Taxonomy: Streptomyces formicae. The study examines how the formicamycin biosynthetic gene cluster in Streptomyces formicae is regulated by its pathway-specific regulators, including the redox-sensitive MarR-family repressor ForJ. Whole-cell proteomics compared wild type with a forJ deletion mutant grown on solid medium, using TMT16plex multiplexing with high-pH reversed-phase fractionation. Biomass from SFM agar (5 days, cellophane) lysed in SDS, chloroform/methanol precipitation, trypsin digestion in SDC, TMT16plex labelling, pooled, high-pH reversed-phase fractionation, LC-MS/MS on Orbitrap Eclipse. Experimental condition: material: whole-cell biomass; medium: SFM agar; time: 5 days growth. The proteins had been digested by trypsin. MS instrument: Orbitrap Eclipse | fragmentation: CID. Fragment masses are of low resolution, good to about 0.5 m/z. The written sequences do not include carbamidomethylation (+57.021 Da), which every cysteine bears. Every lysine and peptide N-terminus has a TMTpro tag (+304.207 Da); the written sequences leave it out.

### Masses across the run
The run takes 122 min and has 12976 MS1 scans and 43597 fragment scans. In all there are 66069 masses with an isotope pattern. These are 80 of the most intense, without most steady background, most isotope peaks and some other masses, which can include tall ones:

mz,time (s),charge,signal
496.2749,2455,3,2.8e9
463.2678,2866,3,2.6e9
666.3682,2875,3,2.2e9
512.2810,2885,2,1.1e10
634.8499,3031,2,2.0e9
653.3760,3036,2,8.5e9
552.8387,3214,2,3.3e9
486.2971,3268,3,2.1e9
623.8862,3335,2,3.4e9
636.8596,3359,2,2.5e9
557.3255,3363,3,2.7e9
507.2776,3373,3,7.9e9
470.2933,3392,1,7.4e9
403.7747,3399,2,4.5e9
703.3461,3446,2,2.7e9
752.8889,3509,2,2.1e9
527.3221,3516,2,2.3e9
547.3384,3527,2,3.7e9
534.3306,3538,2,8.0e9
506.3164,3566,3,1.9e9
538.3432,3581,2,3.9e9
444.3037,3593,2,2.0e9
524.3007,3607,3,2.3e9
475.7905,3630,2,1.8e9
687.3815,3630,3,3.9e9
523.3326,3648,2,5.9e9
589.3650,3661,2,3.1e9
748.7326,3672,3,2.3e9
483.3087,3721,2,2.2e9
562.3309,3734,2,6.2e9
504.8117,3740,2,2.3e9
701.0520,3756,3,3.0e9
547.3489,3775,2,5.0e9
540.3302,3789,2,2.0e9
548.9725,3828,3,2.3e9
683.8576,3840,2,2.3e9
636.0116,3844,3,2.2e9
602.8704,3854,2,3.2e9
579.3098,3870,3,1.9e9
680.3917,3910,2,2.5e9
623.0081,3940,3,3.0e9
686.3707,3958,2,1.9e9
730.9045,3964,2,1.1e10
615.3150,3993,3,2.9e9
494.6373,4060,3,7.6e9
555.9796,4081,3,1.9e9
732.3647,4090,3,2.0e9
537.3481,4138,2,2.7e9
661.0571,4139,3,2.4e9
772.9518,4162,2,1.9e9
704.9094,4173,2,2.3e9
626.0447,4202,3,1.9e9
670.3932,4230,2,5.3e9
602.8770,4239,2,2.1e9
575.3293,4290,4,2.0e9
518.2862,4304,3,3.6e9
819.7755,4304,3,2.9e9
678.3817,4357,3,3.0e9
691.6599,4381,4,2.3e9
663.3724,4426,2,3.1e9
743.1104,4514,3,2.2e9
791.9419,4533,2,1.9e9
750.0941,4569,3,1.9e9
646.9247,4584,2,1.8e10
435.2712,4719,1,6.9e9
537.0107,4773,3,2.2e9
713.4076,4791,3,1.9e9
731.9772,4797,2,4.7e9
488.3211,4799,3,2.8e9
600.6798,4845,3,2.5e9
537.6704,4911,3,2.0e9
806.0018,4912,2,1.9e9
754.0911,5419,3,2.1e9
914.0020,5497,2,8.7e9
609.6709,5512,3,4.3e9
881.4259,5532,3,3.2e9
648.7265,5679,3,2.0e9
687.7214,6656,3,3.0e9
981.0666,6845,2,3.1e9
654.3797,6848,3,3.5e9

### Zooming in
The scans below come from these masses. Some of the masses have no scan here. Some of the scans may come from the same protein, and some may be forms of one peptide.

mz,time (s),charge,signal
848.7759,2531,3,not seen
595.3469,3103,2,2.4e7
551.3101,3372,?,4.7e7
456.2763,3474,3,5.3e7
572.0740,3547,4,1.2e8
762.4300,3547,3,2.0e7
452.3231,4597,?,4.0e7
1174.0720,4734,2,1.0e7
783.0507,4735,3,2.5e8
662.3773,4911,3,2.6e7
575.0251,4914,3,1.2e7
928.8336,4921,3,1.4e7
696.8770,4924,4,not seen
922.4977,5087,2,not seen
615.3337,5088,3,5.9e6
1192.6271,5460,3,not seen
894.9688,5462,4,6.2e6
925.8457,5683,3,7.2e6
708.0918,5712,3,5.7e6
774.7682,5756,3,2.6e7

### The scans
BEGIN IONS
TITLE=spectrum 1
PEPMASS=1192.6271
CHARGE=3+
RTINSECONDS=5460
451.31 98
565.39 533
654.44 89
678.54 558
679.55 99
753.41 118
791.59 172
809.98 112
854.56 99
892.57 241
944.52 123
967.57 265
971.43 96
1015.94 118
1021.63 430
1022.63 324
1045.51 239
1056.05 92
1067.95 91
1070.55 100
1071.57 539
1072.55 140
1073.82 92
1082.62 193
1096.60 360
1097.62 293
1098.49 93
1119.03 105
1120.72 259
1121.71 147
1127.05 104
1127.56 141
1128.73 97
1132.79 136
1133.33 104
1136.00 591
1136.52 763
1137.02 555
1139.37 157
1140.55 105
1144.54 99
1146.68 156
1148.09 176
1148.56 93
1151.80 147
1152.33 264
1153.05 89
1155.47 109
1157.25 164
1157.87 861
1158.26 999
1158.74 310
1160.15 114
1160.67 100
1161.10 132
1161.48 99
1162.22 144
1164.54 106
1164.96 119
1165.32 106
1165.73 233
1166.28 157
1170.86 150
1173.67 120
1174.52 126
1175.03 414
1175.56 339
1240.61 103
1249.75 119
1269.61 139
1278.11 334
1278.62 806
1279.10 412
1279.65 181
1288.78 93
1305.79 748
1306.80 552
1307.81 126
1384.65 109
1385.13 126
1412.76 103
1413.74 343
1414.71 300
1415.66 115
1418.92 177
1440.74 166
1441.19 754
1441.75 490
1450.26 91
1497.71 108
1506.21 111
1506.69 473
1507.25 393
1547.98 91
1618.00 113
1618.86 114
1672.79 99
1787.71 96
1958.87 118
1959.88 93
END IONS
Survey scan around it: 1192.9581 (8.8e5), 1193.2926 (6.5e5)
Top candidate: YADVTLESTEGSNDTAAQIGQVETLINK - firm, 99%
Fragment ions: 1278.62 (b22^2); 1136.52 (b19^2); 1305.79 (y9); 678.54 (y3); 1306.80 (y9 M+1); 565.39 (y2); 1506.69 (b26^2); 1021.63 (y6); 1096.60 (b7); 1413.74 (b10); 1022.63 (y6 M+1); 1414.71 (b10 M+1); 1097.62 (b7 M+1); 967.57 (b6); 1120.72 (y7); 892.57 (y5); 1418.92 (y10); 791.59 (y4); 1440.74 (b25-18^2); 1146.68 (y19^2); 1121.71 (y7 M+1); 1958.87 (b16); 753.41 (b4); 1618.86 (y12 M+1); 1618.00 (y12); 1164.54 (b20^2); 1127.05 (b19-18^2); 1240.61 (y21^2); 1070.55 (b18-18^2); 854.56 (b5); 679.55 (y3 M+1); 451.31 (y1); 1959.88 (b16 M+1); 1288.78 (y9-17); 654.44 (b3)

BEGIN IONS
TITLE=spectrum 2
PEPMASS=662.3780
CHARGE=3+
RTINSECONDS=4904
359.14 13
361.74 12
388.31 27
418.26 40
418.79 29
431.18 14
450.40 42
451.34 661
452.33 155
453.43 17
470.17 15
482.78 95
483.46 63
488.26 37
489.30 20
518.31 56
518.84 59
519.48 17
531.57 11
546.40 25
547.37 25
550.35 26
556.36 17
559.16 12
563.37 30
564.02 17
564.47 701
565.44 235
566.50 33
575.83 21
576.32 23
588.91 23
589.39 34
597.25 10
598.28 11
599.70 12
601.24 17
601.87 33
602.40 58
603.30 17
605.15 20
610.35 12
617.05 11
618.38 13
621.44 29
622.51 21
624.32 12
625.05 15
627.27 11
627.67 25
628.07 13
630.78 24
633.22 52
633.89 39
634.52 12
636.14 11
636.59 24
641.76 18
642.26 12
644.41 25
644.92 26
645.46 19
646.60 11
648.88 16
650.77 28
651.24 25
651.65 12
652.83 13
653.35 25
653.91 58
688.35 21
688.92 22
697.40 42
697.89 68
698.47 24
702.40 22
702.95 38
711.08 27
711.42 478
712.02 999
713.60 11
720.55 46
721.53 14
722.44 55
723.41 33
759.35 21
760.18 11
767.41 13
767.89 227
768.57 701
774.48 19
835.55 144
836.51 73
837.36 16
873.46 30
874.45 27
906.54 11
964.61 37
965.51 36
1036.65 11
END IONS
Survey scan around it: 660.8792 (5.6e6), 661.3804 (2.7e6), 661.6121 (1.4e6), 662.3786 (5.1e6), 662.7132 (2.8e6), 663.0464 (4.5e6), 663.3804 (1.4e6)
Top candidate: AFQAIEADDGVLK - firm, 99%
Fragment ions: 564.47 (y2); 451.34 (y1); 711.42 (b11^2); 565.44 (y2 M+1); 767.89 (b12^2); 452.33 (y1 M+1); 835.55 (y5 or b5); 482.78 (b6^2); 722.44 (b4); 720.55 (y4); 964.61 (b6); 723.41 (b4 M+1); 547.37 (y2-17); 546.40 (y2-18); 721.53 (y4 M+1)

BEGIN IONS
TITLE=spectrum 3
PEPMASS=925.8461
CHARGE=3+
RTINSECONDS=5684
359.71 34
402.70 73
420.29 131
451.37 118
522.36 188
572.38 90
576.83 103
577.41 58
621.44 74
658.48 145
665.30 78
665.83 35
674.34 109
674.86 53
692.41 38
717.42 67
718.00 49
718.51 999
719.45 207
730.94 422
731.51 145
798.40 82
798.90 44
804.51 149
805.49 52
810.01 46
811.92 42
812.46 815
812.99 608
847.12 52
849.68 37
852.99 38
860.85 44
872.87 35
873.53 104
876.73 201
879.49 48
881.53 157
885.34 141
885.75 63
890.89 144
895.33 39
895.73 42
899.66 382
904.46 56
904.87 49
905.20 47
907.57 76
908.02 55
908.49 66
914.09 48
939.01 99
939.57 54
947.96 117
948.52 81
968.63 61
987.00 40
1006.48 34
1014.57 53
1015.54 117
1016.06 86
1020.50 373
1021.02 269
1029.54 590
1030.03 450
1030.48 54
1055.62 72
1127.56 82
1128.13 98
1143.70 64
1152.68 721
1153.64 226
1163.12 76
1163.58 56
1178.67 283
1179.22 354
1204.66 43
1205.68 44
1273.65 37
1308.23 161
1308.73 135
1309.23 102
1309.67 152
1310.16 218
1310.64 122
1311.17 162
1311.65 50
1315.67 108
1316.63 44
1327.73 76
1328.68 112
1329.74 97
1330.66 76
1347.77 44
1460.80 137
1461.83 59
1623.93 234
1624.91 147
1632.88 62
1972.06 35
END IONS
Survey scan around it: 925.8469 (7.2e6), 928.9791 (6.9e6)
Top candidate: DIRDPLEGFLYPSSYPVAK - firm, 99%
Fragment ions: 718.51 (y4); 812.46 (b11^2); 1152.68 (y8); 1029.54 (b15^2); 730.94 (b10^2); 1020.50 (b15-18^2); 1178.67 (y18^2); 1623.93 (b11); 1153.64 (y8 M+1); 719.45 (y4 M+1); 522.36 (y2); 881.53 (y5); 804.51 (b4); 1624.91 (b11 M+1); 658.48 (y9^2); 1460.80 (b10); 420.29 (b1); 451.37 (y1); 947.96 (b14^2); 674.34 (b9^2); 1315.67 (y9); 873.53 (a5); 576.83 (y8^2); 939.01 (b14-18^2); 572.38 (b7^2); 1127.56 (b17^2); 1163.12 (b18^2); 621.44 (y3); 402.70 (b4^2); 1055.62 (y7); 1143.70 (b7); 1632.88 (y12); 968.63 (y6); 1461.83 (b10 M+1); 904.46 (b13^2); 1014.57 (b6); 805.49 (b4 M+1); 1316.63 (y9 M+1); 1347.77 (b9); 1972.06 (y15)

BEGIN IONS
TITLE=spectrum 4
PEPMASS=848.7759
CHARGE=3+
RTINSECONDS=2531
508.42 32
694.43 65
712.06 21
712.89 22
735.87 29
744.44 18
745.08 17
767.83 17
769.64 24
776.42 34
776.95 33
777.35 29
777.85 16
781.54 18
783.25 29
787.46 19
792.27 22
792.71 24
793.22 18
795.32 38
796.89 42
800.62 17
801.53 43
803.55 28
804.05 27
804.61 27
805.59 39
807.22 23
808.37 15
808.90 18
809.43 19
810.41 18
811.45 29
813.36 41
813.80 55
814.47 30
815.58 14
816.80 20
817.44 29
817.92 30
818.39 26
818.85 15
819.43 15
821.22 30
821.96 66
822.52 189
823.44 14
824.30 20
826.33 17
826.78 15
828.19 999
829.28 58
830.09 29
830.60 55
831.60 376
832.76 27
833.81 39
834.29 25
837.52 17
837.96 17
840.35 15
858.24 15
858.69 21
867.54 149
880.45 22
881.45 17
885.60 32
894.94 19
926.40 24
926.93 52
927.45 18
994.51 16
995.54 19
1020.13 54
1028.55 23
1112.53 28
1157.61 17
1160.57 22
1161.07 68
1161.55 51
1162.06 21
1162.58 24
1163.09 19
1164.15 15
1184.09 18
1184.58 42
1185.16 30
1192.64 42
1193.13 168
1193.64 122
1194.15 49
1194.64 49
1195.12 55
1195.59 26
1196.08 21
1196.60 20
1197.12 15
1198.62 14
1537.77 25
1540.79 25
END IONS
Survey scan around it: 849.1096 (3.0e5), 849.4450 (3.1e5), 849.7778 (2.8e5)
Top candidate: unidentified

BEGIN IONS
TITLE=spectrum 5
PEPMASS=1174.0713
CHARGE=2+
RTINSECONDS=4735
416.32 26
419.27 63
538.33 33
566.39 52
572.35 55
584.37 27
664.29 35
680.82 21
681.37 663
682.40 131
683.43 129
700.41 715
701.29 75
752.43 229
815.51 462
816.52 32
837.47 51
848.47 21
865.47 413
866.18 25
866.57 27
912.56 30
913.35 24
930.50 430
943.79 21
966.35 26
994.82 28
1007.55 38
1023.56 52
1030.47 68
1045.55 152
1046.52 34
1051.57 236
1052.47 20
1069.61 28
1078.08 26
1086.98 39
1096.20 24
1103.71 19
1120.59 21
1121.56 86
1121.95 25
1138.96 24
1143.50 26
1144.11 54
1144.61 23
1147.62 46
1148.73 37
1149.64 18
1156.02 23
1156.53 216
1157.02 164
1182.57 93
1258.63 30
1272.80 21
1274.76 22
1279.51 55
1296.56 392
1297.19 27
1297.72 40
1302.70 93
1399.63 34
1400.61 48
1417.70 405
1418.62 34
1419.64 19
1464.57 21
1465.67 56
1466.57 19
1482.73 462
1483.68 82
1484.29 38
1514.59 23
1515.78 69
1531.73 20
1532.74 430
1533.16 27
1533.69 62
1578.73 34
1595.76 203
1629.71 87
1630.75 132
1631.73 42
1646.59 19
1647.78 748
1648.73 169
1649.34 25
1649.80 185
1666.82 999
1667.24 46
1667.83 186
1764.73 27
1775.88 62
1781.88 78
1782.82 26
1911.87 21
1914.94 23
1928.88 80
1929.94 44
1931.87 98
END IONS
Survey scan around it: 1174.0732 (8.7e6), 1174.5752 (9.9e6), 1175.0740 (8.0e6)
Top candidate: NFDALWNHDDDQGVGALR - firm, 99%
Fragment ions: 1666.82 (y15); 1647.78 (b11); 700.41 (y7); 681.37 (b3); 1482.73 (y13); 815.51 (y8); 930.50 (y9); 1532.74 (b10); 865.47 (b5); 1417.70 (b9); 1296.56 (y12); 1051.57 (b6); 752.43 (b4); 1595.76 (y14); 1648.73 (b11 M+1); 1045.55 (y10); 1630.75 (b11-17); 1931.87 (b14); 1302.70 (b8); 1182.57 (y11); 1629.71 (b11-18); 1483.68 (y13 M+1); 1928.88 (y17); 1781.88 (y16); 701.29 (y7 M+1); 1515.78 (b10-17); 419.27 (b1); 1775.88 (b12); 1465.67 (y13-17); 1279.51 (y12-17); 572.35 (y6); 566.39 (b2); 1023.56 (a6); 837.47 (a5); 1400.61 (b9-17); 1147.62 (b7-18); 1929.94 (y17 M+1); 1631.73 (b11-17 M+1); 664.29 (b3-17); 1399.63 (b9-18); 1046.52 (y10 M+1); 1578.73 (y14-17); 1418.62 (b9 M+1); 538.33 (a2); 816.52 (y8 M+1); 912.56 (y9-18); 1764.73 (y16-17); 1782.82 (y16 M+1); 416.32 (y4); 1914.94 (b14-17); 1274.76 (a8); 1911.87 (y17-17); 848.47 (b5-17); 1052.47 (b6 M+1); 1466.57 (y13-17 M+1)

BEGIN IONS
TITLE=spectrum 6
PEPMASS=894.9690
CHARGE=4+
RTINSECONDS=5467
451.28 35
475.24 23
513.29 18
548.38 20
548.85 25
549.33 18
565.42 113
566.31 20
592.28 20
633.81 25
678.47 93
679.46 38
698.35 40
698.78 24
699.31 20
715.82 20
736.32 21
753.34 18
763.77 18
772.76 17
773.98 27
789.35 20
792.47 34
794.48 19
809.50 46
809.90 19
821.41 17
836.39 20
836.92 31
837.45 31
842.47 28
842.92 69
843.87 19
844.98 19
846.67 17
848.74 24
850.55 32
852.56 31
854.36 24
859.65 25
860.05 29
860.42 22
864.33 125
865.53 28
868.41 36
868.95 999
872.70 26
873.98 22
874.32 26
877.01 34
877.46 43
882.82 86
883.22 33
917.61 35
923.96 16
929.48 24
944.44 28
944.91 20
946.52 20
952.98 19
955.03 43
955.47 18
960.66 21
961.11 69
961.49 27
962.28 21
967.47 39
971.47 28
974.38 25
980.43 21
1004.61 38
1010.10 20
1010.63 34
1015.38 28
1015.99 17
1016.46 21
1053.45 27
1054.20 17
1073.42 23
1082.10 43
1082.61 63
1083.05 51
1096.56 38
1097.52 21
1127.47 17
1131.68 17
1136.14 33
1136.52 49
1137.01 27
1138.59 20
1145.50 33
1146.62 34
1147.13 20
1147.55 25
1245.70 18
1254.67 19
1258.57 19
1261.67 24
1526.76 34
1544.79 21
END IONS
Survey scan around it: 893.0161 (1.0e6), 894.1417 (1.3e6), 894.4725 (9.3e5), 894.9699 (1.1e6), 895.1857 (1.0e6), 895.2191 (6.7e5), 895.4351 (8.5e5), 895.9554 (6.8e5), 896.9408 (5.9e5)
Against scan 1, the neutral mass is about 0.99 Da heavier. Recurring here: scan 1's b5, b6, b7, b19^2, y1, y2, y3 and y19^2.
Top candidate: YADVTLESTEGSN[+0.9840]DTAAQIGQVETLINK - tentative, 55% / YADVTLESTEGSNDTAAQIGQVETLINK isolated at M+1 - speculative, 35%
The extra dalton could be deamidation or an isotope peak.
Fragment ions (best match): 565.42 (y2); 678.47 (y3); 1082.61 (y18^2); 1136.52 (b19^2); 967.47 (b6); 1096.56 (b7); 1004.61 (y6-17); 679.46 (y3 M+1); 451.28 (y1); 1010.63 (y16^2); 854.36 (b5); 1097.52 (b7 M+1); 980.43 (b16^2); 1147.13 (y19^2); 836.39 (b5-18); 566.31 (y2 M+1)

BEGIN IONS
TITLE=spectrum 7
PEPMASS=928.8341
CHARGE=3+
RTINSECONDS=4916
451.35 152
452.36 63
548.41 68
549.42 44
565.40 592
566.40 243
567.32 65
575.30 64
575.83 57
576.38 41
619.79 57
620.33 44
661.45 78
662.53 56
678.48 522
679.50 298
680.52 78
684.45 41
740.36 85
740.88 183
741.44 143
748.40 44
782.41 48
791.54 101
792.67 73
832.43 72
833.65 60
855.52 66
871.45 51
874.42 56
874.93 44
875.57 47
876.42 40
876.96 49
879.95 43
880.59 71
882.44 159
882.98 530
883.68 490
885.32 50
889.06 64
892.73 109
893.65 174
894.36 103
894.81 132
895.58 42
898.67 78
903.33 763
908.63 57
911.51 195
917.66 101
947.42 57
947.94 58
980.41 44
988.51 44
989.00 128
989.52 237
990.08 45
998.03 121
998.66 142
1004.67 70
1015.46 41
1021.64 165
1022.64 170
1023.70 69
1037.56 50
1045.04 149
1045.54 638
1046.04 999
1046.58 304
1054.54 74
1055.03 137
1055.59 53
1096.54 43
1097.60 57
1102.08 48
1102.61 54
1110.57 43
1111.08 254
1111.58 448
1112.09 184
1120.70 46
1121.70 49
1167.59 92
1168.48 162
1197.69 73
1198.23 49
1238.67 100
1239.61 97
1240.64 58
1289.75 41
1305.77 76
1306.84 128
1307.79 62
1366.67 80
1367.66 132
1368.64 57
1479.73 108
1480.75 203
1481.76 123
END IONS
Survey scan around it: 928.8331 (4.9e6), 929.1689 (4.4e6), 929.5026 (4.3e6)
Compared with scan 1, this peptide measures about 791.38 Da lighter. Shared peaks include scan 1's y1, y2, y3, y4, y5, y6, y7 and y9. Moved by the same mass, divided by the ion's charge: scan 1's b16 to 1167.59 (b9 here), b19^2 to 740.36 (b12^2 here), b22^2 to 882.44 (b15^2 here), b26^2 to 1110.57 (b19^2 here).
Top candidate: STEGSNDTAAQIGQVETLINK - firm, 99%
Fragment ions: 565.40 (y2); 678.48 (y3); 679.50 (y3 M+1); 566.40 (y2 M+1); 1021.64 (y6); 882.44 (b15^2); 451.35 (y1); 892.73 (y5); 1479.73 (b12); 791.54 (y4); 1238.67 (b10); 1239.61 (b10 M+1); 1167.59 (b9); 740.36 (b12^2); 1366.67 (b11); 1305.77 (y9); 880.59 (b6); 1004.67 (y6-17); 548.41 (y2-17); 452.36 (y1 M+1); 619.79 (b10^2); 1120.70 (y7); 748.40 (b5-18); 1096.54 (b8); 1110.57 (b19^2)

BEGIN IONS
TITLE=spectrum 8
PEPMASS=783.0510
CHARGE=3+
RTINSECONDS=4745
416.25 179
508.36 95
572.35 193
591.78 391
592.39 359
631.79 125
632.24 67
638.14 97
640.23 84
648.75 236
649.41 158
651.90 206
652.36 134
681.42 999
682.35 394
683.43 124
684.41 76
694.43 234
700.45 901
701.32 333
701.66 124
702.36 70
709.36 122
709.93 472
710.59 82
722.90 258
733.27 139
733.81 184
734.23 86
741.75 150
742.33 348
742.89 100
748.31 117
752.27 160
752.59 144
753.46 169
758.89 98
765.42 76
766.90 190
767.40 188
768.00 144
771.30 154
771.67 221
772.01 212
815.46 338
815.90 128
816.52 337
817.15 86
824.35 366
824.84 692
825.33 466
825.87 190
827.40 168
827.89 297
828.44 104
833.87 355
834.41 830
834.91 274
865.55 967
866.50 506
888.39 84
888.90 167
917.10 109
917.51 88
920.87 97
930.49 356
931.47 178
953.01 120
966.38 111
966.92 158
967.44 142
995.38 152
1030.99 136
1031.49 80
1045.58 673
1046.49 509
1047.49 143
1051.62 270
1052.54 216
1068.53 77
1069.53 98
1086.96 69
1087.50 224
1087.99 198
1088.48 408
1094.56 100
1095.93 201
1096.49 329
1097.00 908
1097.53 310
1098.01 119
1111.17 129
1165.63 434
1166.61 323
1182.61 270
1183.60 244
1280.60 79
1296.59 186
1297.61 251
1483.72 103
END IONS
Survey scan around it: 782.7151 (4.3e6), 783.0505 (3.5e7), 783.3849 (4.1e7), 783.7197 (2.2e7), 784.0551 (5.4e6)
Same neutral mass as scan 5, at another charge and at about the same time. Shared peaks include scan 5's y4, y6, y7, y8, y9, y10, y11 and y12.
Top candidate: NFDALWNHDDDQGVGALR - firm, 99%
Fragment ions: 681.42 (b3); 865.55 (b5); 700.45 (y7); 1045.58 (y10); 1046.49 (y10 M+1); 866.50 (b5 M+1); 1165.63 (b7); 682.35 (b3 M+1); 591.78 (y11^2); 824.35 (b11^2); 930.49 (y9); 833.87 (y15^2); 742.33 (y13^2); 815.46 (y8); 701.32 (y7 M+1); 1166.61 (b7 M+1); 1051.62 (b6); 1182.61 (y11); 1183.60 (y11 M+1); 648.75 (y12^2); 1052.54 (b6 M+1); 651.90 (b8^2); 572.35 (y6); 766.90 (b10^2); 1296.59 (y12); 416.25 (y4); 931.47 (y9 M+1); 709.36 (b9^2); 917.10 (b13^2); 888.39 (b12^2); 1086.96 (b17^2)

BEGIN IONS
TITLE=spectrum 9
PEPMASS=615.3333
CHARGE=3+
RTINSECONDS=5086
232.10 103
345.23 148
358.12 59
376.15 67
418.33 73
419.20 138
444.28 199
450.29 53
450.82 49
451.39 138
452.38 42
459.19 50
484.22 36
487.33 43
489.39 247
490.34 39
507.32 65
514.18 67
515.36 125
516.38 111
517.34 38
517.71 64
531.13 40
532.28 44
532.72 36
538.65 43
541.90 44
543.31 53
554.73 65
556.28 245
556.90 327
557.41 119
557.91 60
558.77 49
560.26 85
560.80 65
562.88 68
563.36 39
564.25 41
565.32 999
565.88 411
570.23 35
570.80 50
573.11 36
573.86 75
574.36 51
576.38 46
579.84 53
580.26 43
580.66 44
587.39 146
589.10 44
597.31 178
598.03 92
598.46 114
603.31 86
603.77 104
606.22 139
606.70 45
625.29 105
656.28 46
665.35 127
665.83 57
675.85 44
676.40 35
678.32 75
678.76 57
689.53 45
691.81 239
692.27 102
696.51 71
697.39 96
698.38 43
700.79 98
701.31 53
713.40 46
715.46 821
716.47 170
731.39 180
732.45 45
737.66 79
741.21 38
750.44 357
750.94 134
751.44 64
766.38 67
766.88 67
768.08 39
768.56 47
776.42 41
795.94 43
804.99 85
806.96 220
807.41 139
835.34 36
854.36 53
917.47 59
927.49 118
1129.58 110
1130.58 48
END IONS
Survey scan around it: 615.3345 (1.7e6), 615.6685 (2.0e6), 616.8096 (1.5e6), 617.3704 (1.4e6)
Top candidate: ALPEPDWDTAVLGR - firm, 99%
Fragment ions: 565.32 (y10^2); 715.46 (b4); 750.44 (b11^2); 489.39 (b2); 556.28 (y10-18^2); 691.81 (b10-18^2); 806.96 (b12^2); 444.28 (y4); 731.39 (y7); 716.47 (b4 M+1); 345.23 (y3); 665.35 (b9^2); 515.36 (y5); 927.49 (b6); 1129.58 (y10); 232.10 (y2); 700.79 (b10^2); 697.39 (b4-18); 678.32 (y12^2); 917.47 (y8); 1130.58 (y10 M+1); 732.45 (y7 M+1); 698.38 (b4-18 M+1); 490.34 (b2 M+1)

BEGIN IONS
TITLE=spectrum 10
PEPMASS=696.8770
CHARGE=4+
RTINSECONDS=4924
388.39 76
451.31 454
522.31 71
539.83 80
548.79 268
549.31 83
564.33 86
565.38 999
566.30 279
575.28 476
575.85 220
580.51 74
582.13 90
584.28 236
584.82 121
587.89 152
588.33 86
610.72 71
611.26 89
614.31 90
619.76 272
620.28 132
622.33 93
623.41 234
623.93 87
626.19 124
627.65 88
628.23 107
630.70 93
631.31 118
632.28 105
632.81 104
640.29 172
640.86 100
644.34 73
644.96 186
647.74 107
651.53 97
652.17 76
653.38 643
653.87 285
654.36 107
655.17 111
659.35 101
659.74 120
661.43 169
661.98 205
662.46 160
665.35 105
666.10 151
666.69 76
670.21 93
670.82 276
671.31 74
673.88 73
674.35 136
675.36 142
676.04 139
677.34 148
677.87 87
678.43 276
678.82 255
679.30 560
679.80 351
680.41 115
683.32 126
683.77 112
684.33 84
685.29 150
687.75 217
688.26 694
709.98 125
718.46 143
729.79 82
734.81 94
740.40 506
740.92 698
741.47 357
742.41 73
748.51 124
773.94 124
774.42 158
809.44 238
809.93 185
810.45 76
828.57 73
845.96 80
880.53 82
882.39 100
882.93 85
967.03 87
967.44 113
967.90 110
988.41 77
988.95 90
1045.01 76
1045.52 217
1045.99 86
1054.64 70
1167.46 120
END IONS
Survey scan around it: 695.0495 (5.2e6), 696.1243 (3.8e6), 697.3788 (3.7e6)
The same neutral mass as scan 7, at another charge and at about the same time. Shared peaks include that scan's b6, b10^2, b12^2, y1, y2 and y3.
Top candidate: STEGSNDTAAQIGQVETLINK - firm, 99%
Fragment ions: 565.38 (y2); 653.38 (y9^2); 679.30 (b4); 740.40 (b12^2); 451.31 (y1); 566.30 (y2 M+1); 678.43 (y3); 619.76 (b10^2); 809.44 (y12^2); 661.43 (y3-17 or b4-18); 709.98 (y10^2); 773.94 (y11^2); 1167.46 (b9 or b20^2); 622.33 (b3); 880.53 (b6); 988.41 (b17-18^2); 610.72 (b10-18^2)

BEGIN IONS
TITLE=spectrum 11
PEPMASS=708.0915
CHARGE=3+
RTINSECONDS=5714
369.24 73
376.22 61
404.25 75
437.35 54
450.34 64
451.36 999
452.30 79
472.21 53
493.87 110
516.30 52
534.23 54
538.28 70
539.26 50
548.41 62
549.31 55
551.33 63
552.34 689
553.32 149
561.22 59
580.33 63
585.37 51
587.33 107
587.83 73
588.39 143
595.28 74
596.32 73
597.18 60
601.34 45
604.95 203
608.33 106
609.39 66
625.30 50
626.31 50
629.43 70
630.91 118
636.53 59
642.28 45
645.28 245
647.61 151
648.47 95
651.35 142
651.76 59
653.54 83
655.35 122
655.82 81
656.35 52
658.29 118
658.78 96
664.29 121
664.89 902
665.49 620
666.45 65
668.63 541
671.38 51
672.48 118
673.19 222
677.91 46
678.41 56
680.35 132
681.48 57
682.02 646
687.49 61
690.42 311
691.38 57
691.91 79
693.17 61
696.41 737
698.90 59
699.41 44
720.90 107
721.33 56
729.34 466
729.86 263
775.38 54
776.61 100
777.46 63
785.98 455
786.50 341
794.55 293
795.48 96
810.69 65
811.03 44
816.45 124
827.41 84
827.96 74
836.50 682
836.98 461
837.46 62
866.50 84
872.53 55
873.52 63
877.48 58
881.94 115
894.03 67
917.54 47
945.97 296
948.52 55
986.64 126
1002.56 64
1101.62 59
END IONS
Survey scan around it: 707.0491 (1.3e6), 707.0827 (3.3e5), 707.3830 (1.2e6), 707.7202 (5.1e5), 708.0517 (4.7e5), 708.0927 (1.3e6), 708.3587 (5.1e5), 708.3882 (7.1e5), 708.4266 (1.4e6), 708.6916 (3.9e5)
Top candidate: VVELAGLDNLELTK - firm, 99%
Fragment ions: 451.36 (y1); 664.89 (b10^2); 552.34 (y2); 836.50 (b13^2); 665.49 (y3); 729.34 (b11^2); 785.98 (b12^2); 794.55 (y4); 553.32 (y2 M+1); 986.64 (b7); 816.45 (b5); 493.87 (b7^2); 608.33 (b9^2); 795.48 (y4 M+1); 452.30 (y1 M+1); 404.25 (b1); 666.45 (y3 M+1); 873.52 (b6); 1101.62 (b8)

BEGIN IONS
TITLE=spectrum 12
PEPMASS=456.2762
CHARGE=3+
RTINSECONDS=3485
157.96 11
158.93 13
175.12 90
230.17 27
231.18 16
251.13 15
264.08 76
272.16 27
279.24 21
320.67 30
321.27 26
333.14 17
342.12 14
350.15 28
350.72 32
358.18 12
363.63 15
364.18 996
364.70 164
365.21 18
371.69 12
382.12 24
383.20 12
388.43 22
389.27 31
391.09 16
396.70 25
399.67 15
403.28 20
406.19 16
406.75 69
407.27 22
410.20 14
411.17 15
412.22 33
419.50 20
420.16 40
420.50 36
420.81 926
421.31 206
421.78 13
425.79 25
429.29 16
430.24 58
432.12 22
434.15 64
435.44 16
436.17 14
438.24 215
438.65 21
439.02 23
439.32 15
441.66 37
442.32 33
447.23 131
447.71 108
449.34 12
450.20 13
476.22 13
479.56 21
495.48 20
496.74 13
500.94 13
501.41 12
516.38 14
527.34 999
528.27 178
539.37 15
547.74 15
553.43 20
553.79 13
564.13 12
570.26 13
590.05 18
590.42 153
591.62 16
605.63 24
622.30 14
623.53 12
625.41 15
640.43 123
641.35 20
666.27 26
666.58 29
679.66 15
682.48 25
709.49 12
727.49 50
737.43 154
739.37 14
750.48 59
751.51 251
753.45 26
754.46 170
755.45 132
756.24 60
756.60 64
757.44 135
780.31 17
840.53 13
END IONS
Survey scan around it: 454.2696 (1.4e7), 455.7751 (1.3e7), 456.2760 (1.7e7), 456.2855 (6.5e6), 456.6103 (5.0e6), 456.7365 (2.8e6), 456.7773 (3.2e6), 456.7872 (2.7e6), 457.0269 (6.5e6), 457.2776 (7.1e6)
Top candidate: LTAHLPSAPR - firm, 98%
Fragment ions: 527.34 (y5); 364.18 (b4^2); 420.81 (b5^2); 528.27 (y5 M+1); 590.42 (b3); 640.43 (y6); 175.12 (y1); 430.24 (y4); 727.49 (b4); 389.27 (y7^2); 272.16 (y2); 641.35 (y6 M+1); 591.62 (b3 M+1)

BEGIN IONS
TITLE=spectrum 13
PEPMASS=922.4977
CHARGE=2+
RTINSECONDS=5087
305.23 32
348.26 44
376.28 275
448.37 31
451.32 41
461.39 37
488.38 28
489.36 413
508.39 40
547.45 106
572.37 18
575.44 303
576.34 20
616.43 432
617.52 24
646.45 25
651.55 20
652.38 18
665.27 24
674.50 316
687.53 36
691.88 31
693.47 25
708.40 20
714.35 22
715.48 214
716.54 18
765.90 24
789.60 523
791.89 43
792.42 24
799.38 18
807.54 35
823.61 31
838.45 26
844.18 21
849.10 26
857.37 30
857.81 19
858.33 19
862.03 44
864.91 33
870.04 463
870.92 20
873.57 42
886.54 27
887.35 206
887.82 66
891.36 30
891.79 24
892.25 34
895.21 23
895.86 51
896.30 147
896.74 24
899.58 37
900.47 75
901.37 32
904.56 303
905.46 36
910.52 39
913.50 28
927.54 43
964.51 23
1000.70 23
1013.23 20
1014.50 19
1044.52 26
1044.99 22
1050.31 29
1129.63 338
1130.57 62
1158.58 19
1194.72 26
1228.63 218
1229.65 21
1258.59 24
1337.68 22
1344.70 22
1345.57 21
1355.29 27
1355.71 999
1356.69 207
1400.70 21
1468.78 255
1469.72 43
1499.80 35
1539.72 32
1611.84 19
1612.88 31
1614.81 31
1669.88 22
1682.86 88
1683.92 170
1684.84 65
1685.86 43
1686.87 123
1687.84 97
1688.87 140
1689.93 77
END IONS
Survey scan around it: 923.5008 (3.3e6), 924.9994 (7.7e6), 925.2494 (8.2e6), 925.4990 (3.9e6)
Same neutral mass as scan 9, in a different charge state and at about the same time. Recurring here: scan 9's b2, b4, b6 and y10.
Top candidate: ALPEPDWDTAVLGR - firm, 99%
Fragment ions: 1355.71 (y12); 616.43 (y6); 489.36 (b2); 1129.63 (y10); 376.28 (b1); 1468.78 (y13); 1228.63 (b8); 715.48 (b4); 1356.69 (y12 M+1); 900.47 (y8-17); 1130.57 (y10 M+1); 348.26 (a1); 1469.72 (y13 M+1); 927.54 (b6); 461.39 (a2); 687.53 (a4); 1499.80 (b11); 901.37 (y8-17 M+1); 1612.88 (b12); 913.50 (precursor-18^2); 617.52 (y6 M+1); 1258.59 (y11); 714.35 (y7-17); 1337.68 (y12-18); 1669.88 (b13); 1400.70 (b10); 1229.65 (b8 M+1); 1014.50 (y9-18); 716.54 (b4 M+1)

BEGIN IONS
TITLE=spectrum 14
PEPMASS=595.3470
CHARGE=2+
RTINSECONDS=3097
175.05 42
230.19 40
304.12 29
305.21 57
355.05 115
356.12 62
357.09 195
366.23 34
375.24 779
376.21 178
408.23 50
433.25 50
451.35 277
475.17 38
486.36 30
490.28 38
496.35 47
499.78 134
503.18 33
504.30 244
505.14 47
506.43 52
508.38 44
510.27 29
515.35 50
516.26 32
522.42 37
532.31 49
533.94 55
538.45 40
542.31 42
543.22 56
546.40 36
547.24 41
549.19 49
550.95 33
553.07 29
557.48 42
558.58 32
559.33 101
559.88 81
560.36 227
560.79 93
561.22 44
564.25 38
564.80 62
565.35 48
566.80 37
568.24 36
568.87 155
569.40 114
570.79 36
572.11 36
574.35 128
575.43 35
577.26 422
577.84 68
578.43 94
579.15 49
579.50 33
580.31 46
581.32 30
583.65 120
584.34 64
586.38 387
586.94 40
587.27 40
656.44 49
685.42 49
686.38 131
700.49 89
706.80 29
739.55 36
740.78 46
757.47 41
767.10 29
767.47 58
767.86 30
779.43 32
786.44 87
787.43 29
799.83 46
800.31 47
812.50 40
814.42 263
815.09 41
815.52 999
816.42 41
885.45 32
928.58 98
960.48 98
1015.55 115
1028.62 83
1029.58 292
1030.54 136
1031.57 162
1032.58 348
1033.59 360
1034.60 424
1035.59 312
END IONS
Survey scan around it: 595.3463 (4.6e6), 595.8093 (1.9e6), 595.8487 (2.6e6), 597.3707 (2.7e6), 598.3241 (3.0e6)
Top candidate: AGAPVDLSR - firm, 99%
Fragment ions: 815.52 (b6); 375.24 (y3); 586.38 (precursor-18^2); 814.42 (y8); 504.30 (b3); 376.21 (b1); 686.38 (y6); 1015.55 (b8); 928.58 (b7); 700.49 (b5); 433.25 (b2); 505.14 (b3 M+1); 175.05 (y1); 757.47 (y7); 816.42 (b6 M+1); 490.28 (y4); 486.36 (b3-18)

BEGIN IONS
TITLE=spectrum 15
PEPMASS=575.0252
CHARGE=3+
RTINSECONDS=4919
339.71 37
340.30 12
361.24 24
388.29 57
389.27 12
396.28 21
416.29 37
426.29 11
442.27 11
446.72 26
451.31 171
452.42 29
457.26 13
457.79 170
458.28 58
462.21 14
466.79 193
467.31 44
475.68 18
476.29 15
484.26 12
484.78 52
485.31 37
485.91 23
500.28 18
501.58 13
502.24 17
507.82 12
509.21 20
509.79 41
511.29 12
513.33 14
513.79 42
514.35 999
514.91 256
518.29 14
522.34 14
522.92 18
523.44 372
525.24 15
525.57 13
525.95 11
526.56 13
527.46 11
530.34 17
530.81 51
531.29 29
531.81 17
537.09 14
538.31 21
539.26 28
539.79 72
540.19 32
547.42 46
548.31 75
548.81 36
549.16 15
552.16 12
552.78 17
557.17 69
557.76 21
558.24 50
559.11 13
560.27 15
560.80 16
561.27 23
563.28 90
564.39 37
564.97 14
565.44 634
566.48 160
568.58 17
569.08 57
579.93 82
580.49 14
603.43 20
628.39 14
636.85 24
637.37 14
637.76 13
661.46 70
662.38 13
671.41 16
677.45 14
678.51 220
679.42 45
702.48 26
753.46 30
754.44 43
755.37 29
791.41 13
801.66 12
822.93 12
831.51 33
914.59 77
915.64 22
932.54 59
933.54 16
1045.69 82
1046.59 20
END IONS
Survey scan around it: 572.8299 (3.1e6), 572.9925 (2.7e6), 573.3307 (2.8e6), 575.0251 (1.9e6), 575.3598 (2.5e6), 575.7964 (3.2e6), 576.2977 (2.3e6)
Compared with scan 10, this peptide measures about 1061.43 Da lighter. Recurring here: that scan's y1, y2 and y3.
Top candidate: IGQVETLINK - firm, 99%
Fragment ions: 514.35 (b7-18^2); 565.44 (y2); 523.44 (b7^2); 678.51 (y3); 466.79 (b6^2); 451.31 (y1); 457.79 (b6-18^2); 566.48 (y2 M+1); 579.93 (b8^2); 1045.69 (b7); 914.59 (b6-18); 661.46 (y3-17); 932.54 (b6); 547.42 (y2-18); 679.42 (y3 M+1); 416.29 (b5^2); 831.51 (b5); 452.42 (y1 M+1); 702.48 (b4); 915.64 (b6-18 M+1); 1046.59 (b7 M+1); 933.54 (b6 M+1); 662.38 (y3-17 M+1)

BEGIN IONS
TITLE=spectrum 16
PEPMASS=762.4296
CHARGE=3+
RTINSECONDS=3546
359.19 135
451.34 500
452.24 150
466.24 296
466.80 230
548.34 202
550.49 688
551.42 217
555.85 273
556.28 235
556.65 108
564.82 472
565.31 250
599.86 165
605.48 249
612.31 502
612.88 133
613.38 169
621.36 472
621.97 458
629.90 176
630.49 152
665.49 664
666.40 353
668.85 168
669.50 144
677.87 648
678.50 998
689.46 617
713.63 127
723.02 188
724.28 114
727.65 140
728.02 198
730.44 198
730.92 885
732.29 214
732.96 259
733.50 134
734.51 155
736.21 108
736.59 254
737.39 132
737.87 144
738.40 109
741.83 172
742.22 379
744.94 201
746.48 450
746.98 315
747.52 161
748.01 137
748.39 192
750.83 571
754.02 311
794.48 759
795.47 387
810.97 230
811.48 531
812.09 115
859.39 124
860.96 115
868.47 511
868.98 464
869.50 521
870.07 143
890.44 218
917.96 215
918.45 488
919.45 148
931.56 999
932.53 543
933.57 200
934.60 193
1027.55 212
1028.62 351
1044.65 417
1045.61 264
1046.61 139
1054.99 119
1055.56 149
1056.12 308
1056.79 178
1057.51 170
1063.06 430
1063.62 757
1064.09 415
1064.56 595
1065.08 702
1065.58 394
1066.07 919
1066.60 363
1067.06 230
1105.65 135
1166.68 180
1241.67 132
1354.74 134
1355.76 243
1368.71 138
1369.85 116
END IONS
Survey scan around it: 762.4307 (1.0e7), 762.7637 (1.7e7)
Top candidate: NEITQHTLLHEDVK - firm, 99%
Fragment ions: 931.56 (y5); 794.48 (y4); 550.49 (y2); 665.49 (y3); 677.87 (b9^2); 932.53 (y5 M+1); 869.50 (y12^2); 868.47 (b12^2); 451.34 (y1); 918.45 (b13^2); 564.82 (b7^2); 621.36 (b8^2); 746.48 (b10^2); 1044.65 (y6); 795.47 (y4 M+1); 666.40 (y3 M+1); 466.24 (y9^3 or y5^2); 555.85 (b7-18^2); 1045.61 (y6 M+1); 810.97 (b11^2); 890.44 (b5); 551.42 (y2 M+1); 1027.55 (b6); 548.34 (b2); 629.90 (y8^2); 734.51 (a4); 452.24 (y1 M+1); 1354.74 (b9); 1241.67 (b8)

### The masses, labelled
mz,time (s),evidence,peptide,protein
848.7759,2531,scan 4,unlabelled,-
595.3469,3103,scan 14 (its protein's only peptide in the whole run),AGAPVDLSR,1-acyl-sn-glycerol-3-phosphate acyltransferase (A0A291QGZ5) (rests on one peptide)
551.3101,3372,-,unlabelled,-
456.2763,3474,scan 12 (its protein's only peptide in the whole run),LTAHLPSAPR,nucS (rests on one peptide)
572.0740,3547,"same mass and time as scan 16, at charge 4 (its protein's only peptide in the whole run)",NEITQHTLLHEDVK,Citrate synthase (A0A291Q874) (rests on one peptide)
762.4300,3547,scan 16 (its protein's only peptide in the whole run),NEITQHTLLHEDVK,Citrate synthase (A0A291Q874) (rests on one peptide)
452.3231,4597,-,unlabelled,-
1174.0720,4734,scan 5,NFDALWNHDDDQGVGALR,"Ribose ABC transporter, periplasmic ribose-binding protein RbsB (A0A291QKB2)"
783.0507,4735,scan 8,NFDALWNHDDDQGVGALR,"Ribose ABC transporter, periplasmic ribose-binding protein RbsB (A0A291QKB2)"
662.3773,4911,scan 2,AFQAIEADDGVLK,"Ribose ABC transporter, periplasmic ribose-binding protein RbsB (A0A291QKB2)"
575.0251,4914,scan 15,IGQVETLINK,"Ribose ABC transporter, periplasmic ribose-binding protein RbsB (A0A291QKB2)"
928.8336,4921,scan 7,STEGSNDTAAQIGQVETLINK,"Ribose ABC transporter, periplasmic ribose-binding protein RbsB (A0A291QKB2)"
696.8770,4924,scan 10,STEGSNDTAAQIGQVETLINK,"Ribose ABC transporter, periplasmic ribose-binding protein RbsB (A0A291QKB2)"
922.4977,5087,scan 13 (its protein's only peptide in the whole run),ALPEPDWDTAVLGR,"Siderophore biosynthesis non-ribosomal peptide synthetase modules, Bacillibactin synthetase component F (A0A291Q2H8) (rests on one peptide)"
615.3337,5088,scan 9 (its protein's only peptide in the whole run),ALPEPDWDTAVLGR,"Siderophore biosynthesis non-ribosomal peptide synthetase modules, Bacillibactin synthetase component F (A0A291Q2H8) (rests on one peptide)"
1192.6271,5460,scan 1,YADVTLESTEGSNDTAAQIGQVETLINK,"Ribose ABC transporter, periplasmic ribose-binding protein RbsB (A0A291QKB2)"
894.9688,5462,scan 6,YADVTLESTEGSN[+0.9840]DTAAQIGQVETLINK (uncertain),"Ribose ABC transporter, periplasmic ribose-binding protein RbsB (A0A291QKB2)"
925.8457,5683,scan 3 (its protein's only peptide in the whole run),DIRDPLEGFLYPSSYPVAK,mltG (rests on one peptide)
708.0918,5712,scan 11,VVELAGLDNLELTK,"Ribose ABC transporter, periplasmic ribose-binding protein RbsB (A0A291QKB2)"
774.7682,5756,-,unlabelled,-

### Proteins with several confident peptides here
- Scans 1, 2, 5, 6, 7, 8, 10, 11 and 15: 6 peptides of Ribose ABC transporter, periplasmic ribose-binding protein RbsB (KY5_6928, A0A291QKB2). These scans cover residues 80-107, 180-193, 237-254 and 275-287 of its 346 residues.